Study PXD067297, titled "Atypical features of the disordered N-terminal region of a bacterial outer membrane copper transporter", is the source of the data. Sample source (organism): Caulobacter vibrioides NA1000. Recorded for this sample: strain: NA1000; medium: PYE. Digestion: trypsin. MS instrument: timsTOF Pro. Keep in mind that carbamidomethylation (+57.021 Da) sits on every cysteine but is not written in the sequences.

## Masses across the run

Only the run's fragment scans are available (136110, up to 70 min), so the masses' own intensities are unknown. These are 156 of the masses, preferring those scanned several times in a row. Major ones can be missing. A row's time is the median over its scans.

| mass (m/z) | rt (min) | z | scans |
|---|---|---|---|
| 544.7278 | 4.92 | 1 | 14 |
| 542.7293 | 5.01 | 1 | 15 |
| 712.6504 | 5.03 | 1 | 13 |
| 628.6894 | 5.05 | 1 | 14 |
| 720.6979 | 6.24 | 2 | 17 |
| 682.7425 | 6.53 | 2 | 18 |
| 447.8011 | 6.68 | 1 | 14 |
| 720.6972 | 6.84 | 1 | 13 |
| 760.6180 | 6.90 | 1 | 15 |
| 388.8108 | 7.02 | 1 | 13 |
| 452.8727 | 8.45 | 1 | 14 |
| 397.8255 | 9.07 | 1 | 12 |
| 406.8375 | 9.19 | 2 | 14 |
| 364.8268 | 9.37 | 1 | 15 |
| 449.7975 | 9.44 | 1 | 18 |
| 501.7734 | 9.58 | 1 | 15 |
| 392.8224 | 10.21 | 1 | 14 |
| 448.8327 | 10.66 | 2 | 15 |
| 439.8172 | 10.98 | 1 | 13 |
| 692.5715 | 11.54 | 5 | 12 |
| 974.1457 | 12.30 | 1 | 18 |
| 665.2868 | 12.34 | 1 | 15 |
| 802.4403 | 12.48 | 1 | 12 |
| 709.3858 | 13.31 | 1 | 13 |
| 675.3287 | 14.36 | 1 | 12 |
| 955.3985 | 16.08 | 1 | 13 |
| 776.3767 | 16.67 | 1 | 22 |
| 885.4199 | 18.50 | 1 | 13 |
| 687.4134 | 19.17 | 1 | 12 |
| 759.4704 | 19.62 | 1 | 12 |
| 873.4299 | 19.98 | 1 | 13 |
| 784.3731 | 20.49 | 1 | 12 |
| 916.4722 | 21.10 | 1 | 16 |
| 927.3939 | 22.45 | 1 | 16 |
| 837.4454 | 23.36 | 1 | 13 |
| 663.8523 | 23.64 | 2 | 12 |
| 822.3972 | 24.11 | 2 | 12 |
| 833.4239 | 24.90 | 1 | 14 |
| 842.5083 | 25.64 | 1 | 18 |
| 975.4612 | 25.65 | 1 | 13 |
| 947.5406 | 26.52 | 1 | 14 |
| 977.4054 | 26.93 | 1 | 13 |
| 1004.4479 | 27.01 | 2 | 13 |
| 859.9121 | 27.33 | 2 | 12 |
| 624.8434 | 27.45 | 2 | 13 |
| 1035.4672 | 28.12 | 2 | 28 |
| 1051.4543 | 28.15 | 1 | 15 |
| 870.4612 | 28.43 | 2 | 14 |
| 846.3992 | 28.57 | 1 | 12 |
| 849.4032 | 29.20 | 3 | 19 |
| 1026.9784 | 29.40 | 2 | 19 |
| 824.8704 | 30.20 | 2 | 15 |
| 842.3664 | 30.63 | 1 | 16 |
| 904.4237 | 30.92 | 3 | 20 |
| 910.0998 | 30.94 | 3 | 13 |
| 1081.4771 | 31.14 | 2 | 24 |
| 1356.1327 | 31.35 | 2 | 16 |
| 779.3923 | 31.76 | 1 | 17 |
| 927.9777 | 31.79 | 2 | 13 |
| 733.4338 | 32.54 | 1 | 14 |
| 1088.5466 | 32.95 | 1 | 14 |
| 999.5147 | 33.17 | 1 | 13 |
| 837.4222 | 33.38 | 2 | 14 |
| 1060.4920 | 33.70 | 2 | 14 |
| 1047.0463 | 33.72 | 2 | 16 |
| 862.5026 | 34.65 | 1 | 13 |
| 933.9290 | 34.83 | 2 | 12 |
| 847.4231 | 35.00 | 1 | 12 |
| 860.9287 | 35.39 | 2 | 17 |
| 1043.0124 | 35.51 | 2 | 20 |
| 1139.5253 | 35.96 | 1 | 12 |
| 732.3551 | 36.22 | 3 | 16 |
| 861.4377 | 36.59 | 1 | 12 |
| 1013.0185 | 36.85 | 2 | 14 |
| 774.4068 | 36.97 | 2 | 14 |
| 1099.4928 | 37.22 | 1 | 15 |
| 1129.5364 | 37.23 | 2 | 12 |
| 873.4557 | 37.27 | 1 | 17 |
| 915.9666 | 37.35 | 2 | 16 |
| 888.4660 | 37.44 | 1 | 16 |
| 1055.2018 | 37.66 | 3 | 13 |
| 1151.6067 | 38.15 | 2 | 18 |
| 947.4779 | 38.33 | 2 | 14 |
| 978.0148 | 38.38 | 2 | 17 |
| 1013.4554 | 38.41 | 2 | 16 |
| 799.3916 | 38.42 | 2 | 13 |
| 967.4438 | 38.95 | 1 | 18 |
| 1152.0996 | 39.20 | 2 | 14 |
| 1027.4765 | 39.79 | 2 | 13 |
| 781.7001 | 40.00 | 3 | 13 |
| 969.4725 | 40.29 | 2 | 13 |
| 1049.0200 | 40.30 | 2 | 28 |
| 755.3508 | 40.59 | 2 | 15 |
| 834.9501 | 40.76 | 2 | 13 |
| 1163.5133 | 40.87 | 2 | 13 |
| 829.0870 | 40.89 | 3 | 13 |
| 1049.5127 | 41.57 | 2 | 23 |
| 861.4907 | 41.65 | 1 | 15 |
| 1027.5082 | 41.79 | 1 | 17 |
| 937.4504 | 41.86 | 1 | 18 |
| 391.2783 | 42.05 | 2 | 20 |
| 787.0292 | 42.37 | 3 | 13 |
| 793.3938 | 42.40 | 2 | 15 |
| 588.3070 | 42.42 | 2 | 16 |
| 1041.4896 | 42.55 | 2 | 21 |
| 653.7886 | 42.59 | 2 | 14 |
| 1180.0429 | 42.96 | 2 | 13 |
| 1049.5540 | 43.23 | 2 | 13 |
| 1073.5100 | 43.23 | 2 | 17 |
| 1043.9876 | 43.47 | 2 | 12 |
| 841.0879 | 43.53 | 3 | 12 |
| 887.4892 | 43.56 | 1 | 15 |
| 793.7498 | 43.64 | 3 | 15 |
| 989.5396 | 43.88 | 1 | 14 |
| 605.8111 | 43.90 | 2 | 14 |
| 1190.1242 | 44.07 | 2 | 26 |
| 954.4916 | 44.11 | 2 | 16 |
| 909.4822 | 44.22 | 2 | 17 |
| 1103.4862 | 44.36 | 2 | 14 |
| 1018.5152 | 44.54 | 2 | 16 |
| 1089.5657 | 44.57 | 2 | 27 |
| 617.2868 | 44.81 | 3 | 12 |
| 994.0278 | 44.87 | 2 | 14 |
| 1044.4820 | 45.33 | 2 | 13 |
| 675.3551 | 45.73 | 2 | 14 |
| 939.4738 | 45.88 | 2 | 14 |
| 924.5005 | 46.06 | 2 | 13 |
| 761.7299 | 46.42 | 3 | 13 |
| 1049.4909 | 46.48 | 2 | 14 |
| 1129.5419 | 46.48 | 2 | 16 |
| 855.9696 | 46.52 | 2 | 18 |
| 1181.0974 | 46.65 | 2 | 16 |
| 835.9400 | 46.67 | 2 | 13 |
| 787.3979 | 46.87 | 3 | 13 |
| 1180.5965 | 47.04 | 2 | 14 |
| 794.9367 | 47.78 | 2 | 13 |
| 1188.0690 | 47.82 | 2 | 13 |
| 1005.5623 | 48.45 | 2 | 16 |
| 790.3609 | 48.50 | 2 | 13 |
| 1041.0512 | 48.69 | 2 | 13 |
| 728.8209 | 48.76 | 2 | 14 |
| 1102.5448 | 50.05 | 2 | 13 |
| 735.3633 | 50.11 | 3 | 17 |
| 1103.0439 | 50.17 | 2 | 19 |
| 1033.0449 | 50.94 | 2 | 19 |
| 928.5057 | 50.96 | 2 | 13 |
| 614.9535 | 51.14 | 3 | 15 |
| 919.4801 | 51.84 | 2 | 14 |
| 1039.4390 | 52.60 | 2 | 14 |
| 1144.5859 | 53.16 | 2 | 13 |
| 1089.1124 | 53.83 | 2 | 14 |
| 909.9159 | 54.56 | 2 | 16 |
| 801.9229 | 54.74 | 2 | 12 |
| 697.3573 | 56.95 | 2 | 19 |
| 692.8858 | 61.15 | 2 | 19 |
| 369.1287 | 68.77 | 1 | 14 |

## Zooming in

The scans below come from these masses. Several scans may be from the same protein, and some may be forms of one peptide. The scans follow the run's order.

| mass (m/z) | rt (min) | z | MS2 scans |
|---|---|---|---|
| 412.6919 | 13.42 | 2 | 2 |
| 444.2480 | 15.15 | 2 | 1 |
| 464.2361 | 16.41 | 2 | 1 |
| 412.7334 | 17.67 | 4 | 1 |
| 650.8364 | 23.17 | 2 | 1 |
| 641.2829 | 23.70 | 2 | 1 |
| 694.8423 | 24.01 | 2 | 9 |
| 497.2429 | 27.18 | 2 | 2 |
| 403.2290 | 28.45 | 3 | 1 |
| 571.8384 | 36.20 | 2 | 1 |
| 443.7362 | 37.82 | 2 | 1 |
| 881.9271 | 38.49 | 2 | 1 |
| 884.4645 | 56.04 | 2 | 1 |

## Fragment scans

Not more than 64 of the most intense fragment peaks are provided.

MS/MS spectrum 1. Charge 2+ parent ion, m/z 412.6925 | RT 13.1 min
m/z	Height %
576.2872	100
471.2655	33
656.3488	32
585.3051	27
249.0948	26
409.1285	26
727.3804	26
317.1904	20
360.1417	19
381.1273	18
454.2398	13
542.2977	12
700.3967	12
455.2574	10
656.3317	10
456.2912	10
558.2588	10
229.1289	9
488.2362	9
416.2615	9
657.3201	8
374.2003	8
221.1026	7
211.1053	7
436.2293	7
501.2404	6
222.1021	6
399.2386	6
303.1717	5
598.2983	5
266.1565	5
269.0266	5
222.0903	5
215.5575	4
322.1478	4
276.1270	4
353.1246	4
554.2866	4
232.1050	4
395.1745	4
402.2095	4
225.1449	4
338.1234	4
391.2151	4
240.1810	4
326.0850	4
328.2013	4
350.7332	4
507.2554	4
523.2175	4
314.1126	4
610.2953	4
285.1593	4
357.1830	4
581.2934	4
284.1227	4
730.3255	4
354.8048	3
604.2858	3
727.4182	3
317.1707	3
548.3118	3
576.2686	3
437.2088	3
Ions assigned:
a2: 221.1026
y2-NH3: 229.1289
b2: 249.0948
y3: 317.1904
y6++: 357.1830
a3: 381.1273
y4-NH3: 399.2386
b3: 409.1285
y4: 416.2615
y5: 576.2872
Candidate sequences:
1. [Gln->pyro-Glu]-QHCVAAR	90%
Protein: Mg-dependent Dnase TatD (CCNA_01898, A0A0H3C8G2)

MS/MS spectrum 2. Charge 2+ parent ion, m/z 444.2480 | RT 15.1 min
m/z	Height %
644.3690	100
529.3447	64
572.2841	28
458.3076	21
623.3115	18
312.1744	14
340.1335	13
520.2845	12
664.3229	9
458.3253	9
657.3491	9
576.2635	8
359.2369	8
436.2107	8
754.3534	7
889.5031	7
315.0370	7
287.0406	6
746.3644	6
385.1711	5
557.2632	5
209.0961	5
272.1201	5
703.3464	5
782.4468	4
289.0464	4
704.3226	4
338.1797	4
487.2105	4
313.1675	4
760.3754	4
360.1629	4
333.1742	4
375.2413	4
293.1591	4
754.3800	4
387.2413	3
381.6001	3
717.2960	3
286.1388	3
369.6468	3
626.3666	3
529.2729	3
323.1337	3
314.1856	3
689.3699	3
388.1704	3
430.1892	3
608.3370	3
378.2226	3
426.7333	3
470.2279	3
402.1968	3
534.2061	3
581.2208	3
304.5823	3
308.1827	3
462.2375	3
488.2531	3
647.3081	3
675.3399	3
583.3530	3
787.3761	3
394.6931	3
Ions assigned:
int. DAV: 286.1388
b6-NH3++: 313.1675
y3: 359.2369
y7-NH3++: 378.2226
a4: 402.1968
b4: 430.1892
y4: 458.3076
y5: 529.3447
y6-H2O: 626.3666
y6: 644.3690
Candidate sequences:
1. DKDAVIAR	95%
Protein: Mg-dependent Dnase TatD (CCNA_01898, A0A0H3C8G2)

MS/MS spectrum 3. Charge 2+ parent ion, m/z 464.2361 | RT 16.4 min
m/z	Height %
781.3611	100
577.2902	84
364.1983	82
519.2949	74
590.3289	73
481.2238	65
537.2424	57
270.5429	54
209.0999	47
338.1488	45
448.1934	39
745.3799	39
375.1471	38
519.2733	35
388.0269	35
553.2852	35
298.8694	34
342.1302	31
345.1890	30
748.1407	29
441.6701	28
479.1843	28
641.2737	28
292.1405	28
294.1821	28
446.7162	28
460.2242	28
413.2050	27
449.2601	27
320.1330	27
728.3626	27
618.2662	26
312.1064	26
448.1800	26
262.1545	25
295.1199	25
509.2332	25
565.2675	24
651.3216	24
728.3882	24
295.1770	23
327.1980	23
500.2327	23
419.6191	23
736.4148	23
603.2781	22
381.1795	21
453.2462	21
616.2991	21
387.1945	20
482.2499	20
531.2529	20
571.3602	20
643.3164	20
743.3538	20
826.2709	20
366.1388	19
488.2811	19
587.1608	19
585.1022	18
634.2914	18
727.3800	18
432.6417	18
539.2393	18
Ions assigned:
y2: 294.1821
b3-H2O: 320.1330
b3: 338.1488
y7++: 364.1983
y5: 519.2949
b6: 537.2424
y6: 590.3289
b7: 634.2914
y7: 727.3800
b8: 781.3611
Candidate sequences:
1. AEHAAGPFK	99%
Protein: Mg-dependent Dnase TatD (CCNA_01898, A0A0H3C8G2)

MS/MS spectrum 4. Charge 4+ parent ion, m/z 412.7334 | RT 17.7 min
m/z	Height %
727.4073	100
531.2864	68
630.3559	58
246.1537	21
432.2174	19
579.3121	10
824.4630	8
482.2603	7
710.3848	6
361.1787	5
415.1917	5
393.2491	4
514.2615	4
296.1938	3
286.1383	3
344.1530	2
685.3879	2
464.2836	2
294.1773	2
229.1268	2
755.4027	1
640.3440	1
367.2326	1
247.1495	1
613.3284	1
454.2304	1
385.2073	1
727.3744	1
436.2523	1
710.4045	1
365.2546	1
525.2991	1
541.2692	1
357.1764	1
Ions assigned:
y5-NH3: 525.2991
b8-NH3: 710.3848
b8: 727.4073
b9: 824.4630
Candidate sequences:
1. AQKAGGTLPPNALQPGK	60%
Protein: Glutathione hydrolase proenzyme (CCNA_01035, A0A0H3C5B7), if the peptide is right

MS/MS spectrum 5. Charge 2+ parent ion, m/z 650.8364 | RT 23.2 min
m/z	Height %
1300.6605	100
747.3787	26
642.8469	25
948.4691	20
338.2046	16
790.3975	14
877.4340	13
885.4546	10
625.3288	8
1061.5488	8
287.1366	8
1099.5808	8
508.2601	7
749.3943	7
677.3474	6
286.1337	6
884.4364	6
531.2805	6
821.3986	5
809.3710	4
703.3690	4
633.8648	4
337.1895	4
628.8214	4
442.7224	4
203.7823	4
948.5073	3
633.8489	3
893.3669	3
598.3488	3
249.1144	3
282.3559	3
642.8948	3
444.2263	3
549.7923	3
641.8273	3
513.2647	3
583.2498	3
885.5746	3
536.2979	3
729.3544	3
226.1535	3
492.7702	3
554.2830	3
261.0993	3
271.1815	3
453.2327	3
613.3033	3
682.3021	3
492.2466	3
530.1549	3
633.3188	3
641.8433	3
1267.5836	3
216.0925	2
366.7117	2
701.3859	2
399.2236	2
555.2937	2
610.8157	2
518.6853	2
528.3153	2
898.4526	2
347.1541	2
Ions assigned:
y2-NH3: 287.1366
b4-H2O: 399.2236
y8++: 442.7224
y10++: 549.7923
b6: 625.3288
prec-H2O++: 641.8273
y7: 747.3787
y8: 884.4364
prec: 1300.6605
Candidate sequences:
1. TTTLHAMAAVER	90%
Protein: Aspartate racemase (CCNA_03387, A0A0H3CBG5)

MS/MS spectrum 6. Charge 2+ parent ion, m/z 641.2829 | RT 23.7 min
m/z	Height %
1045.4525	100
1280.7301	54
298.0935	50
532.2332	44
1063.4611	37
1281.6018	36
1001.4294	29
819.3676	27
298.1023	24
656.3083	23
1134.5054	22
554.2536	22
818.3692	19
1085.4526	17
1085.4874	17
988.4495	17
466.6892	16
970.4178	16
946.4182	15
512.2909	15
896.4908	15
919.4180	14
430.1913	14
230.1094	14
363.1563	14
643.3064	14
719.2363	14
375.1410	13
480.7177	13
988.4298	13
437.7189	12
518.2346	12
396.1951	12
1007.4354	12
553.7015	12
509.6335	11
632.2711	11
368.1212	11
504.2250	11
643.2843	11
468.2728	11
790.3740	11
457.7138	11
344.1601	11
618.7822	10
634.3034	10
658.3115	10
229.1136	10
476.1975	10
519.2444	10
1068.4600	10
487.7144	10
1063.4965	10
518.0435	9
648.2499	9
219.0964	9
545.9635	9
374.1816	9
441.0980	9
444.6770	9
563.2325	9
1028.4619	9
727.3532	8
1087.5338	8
Ions assigned:
y2: 219.0964
y4: 363.1563
b9++: 532.2332
prec-H2O++: 632.2711
a6: 790.3740
b6: 818.3692
b7: 919.4180
b8-H2O: 988.4298
b9-H2O: 1045.4525
b9: 1063.4611
b10: 1134.5054
Candidate sequences:
1. ILMHCYTSGAE	40%
Protein: Mg-dependent Dnase TatD (CCNA_01898, A0A0H3C8G2), if the peptide is right

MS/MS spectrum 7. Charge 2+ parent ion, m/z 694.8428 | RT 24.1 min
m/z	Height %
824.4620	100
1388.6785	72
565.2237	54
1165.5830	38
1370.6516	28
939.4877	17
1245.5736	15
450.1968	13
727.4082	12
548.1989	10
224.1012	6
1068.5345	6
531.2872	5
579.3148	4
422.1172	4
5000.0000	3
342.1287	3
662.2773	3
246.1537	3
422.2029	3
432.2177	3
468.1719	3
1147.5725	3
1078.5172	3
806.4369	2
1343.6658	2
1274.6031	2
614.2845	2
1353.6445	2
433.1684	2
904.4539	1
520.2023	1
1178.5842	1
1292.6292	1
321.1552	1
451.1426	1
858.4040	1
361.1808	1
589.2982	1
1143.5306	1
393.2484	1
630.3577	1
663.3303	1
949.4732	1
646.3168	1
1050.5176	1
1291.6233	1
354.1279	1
Ions assigned: none made
Candidate sequences: none found

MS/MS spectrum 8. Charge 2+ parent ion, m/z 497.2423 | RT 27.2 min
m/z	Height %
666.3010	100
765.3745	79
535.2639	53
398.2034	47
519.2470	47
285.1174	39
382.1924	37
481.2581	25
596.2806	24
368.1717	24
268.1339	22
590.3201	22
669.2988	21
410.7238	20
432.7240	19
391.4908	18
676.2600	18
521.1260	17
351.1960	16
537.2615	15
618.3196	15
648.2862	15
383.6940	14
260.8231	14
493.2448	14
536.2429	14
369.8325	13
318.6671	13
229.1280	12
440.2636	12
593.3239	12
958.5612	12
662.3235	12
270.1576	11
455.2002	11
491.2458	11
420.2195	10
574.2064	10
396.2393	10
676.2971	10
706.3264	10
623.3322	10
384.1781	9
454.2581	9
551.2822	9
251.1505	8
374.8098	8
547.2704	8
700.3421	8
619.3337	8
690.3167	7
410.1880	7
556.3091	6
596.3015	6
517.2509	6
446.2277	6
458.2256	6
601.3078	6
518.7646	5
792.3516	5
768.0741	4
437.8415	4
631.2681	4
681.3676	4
Ions assigned:
y4++: 268.1339
y2: 285.1174
int. VMH: 368.1717
int. MHL: 382.1924
y3: 398.2034
int. LVMH: 481.2581
y4-H2O: 517.2509
int. MHLH: 519.2470
y4: 535.2639
b5: 596.2806
y5-H2O: 648.2862
y5: 666.3010
y6: 765.3745
Candidate sequences:
1. DLVMHLHE	99%
Protein: glutathione-specific gamma-glutamylcyclotransferase (CCNA_02303, A0A0H3CAC2)

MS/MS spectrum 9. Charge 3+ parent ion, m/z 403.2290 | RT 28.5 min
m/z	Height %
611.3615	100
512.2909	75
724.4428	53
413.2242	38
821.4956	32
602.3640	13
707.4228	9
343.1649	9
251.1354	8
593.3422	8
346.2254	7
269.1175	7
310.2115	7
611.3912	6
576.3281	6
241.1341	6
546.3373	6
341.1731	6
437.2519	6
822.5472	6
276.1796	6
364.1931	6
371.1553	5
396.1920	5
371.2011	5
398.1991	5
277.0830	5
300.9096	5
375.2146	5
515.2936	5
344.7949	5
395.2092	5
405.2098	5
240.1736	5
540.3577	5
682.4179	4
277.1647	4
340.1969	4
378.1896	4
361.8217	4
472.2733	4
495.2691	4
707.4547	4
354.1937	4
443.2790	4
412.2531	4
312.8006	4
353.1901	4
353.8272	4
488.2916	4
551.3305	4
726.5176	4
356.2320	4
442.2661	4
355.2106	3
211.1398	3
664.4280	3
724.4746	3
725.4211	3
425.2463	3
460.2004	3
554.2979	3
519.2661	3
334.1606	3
Ions assigned:
int. PLV: 310.2115
y3-H2O: 395.2092
y3: 413.2242
int. VVHT: 437.2519
y4-NH3: 495.2691
y4: 512.2909
int. PLVVH: 546.3373
y5: 611.3615
y6-NH3: 707.4228
y6: 724.4428
y7: 821.4956
Candidate sequences:
1. ESGLPLVVHTR	99%
Protein: Mg-dependent Dnase TatD (CCNA_01898, A0A0H3C8G2)

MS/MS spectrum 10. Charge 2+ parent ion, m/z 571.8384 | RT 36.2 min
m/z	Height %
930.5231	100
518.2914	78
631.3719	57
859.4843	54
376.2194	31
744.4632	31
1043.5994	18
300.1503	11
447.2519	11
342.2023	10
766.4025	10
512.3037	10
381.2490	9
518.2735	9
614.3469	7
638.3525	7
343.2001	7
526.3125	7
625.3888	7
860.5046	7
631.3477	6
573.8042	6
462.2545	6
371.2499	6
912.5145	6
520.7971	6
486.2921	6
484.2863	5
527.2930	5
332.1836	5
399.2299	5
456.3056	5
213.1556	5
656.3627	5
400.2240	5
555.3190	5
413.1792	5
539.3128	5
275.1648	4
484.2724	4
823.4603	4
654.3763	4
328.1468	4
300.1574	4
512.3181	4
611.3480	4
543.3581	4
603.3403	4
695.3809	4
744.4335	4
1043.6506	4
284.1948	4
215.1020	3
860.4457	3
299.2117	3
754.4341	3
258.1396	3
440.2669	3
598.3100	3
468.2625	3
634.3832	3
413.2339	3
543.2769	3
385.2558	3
Ions assigned:
b2: 213.1556
y2-NH3: 258.1396
y2: 275.1648
b3: 284.1948
int. DLI: 342.2023
y3: 376.2194
b4: 399.2299
int. LADL: 413.2339
y4: 447.2519
b5: 512.3037
y5: 518.2914
y6-NH3: 614.3469
b6: 625.3888
y6: 631.3719
y7: 744.4632
y8: 859.4843
y9-H2O: 912.5145
y9: 930.5231
y10: 1043.5994
Candidate sequences:
1. VLADLIAATQK	99%
Protein: Adenosine 5'-monophosphoramidase (CCNA_02555, A0A0H3CAT7)

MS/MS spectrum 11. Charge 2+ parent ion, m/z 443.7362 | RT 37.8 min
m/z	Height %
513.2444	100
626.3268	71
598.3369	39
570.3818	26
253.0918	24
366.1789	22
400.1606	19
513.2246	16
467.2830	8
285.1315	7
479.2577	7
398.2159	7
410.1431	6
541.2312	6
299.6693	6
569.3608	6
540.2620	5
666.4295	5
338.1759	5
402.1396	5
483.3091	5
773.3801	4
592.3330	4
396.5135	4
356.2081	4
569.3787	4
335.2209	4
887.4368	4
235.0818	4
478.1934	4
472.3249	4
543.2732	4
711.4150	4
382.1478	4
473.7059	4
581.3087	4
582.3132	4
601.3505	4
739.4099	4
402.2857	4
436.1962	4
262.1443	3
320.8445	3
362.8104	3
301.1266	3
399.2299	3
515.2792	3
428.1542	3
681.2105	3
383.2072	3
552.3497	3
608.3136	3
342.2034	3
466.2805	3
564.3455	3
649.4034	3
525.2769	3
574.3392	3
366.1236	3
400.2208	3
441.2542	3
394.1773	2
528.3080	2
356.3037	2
Ions assigned:
int. DLL: 342.2034
b3: 398.2159
int. FHD: 400.1606
int. HDLL: 479.2577
b4: 513.2444
b5-H2O: 608.3136
b5: 626.3268
a6: 711.4150
b6: 739.4099
y6: 773.3801
Candidate sequences:
1. LFHDLLE	90%
Protein: Response regulator receiver protein DivK (divK, A0A0H3C9D0)

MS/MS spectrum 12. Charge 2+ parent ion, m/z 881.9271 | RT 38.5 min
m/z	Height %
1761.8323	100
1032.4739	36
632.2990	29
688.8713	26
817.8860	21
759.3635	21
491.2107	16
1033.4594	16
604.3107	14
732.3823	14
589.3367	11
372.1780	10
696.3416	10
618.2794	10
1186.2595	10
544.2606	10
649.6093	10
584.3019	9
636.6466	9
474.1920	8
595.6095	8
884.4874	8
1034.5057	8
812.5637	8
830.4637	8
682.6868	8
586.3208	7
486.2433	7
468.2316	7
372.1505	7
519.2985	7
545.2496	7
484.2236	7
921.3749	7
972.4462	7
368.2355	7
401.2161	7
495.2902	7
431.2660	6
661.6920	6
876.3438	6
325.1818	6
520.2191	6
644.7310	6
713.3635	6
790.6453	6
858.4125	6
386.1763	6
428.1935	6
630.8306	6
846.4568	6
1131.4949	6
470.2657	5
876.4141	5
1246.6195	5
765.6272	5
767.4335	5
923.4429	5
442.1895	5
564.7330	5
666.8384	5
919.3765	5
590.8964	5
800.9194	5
Ions assigned:
b5: 372.1505
y4: 544.2606
b7: 632.2990
y11++: 696.3416
b8-H2O: 713.3635
y6: 759.3635
y14++: 817.8860
y7: 919.3765
y8: 1032.4739
Candidate sequences:
1. AGGADFLVLCTNTMHR	90%
Protein: Aspartate racemase (CCNA_03387, A0A0H3CBG5)

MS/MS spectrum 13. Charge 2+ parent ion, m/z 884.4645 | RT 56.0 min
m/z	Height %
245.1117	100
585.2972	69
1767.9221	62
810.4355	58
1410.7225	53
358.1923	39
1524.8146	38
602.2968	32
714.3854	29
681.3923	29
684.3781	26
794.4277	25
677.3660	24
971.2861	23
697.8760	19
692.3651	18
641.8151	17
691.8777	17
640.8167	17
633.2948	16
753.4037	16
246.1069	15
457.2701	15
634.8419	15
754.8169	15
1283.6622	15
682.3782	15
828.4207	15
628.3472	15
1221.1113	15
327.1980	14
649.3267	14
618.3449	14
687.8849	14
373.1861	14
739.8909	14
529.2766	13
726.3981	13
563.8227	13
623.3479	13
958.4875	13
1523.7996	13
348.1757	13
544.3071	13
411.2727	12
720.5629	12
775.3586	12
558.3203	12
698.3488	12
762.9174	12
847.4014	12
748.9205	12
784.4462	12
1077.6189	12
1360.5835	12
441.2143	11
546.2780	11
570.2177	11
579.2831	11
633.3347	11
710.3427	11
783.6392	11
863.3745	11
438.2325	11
Ions assigned:
y2: 245.1117
y3: 358.1923
b10++: 585.2972
b11-NH3++: 633.3347
b13-H2O++: 753.4037
y13++: 762.9174
b7: 810.4355
y8: 958.4875
b12: 1410.7225
b13: 1523.7996
y13: 1524.8146
prec: 1767.9221
Candidate sequences:
1. ENKPDLILMDIQLPE	25%
Protein: Response regulator receiver protein DivK (divK, A0A0H3C9D0), if the peptide is right

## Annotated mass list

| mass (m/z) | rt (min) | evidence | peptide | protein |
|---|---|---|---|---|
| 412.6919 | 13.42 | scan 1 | [Gln->pyro-Glu]-QHCVAAR | Mg-dependent Dnase TatD (A0A0H3C8G2) |
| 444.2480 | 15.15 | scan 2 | DKDAVIAR | Mg-dependent Dnase TatD (A0A0H3C8G2) |
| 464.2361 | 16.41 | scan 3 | AEHAAGPFK | Mg-dependent Dnase TatD (A0A0H3C8G2) |
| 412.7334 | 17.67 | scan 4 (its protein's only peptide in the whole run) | AQKAGGTLPPNALQPGK (uncertain) | Glutathione hydrolase proenzyme (A0A0H3C5B7), if the peptide is right (rests on one peptide) |
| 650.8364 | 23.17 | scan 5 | TTTLHAMAAVER | Aspartate racemase (A0A0H3CBG5) |
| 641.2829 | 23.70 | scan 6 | ILMHCYTSGAE (only a guess) | Mg-dependent Dnase TatD (A0A0H3C8G2), if the peptide is right |
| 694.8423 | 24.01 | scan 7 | unassigned | - |
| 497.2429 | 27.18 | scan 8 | DLVMHLHE | glutathione-specific gamma-glutamylcyclotransferase (A0A0H3CAC2) |
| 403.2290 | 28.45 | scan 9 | ESGLPLVVHTR | Mg-dependent Dnase TatD (A0A0H3C8G2) |
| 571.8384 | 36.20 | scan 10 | VLADLIAATQK | Adenosine 5'-monophosphoramidase (A0A0H3CAT7) |
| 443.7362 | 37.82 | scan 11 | LFHDLLE | divK |
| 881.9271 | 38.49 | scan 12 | AGGADFLVLCTNTMHR | Aspartate racemase (A0A0H3CBG5) |
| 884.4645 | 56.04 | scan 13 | ENKPDLILMDIQLPE (only a guess) | divK, if the peptide is right |

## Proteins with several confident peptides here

- Scans 1, 2, 3 and 9: 4 peptides of Mg-dependent Dnase TatD (CCNA_01898, A0A0H3C8G2). These scans cover residues 20-27, 116-133 and 145-153 of its 262 residues. Scan 6 may belong here too.
- Scans 5 and 12: 2 peptides of Aspartate racemase (CCNA_03387, A0A0H3CBG5). These scans cover residues 76-91 and 219-230 of its 237 residues.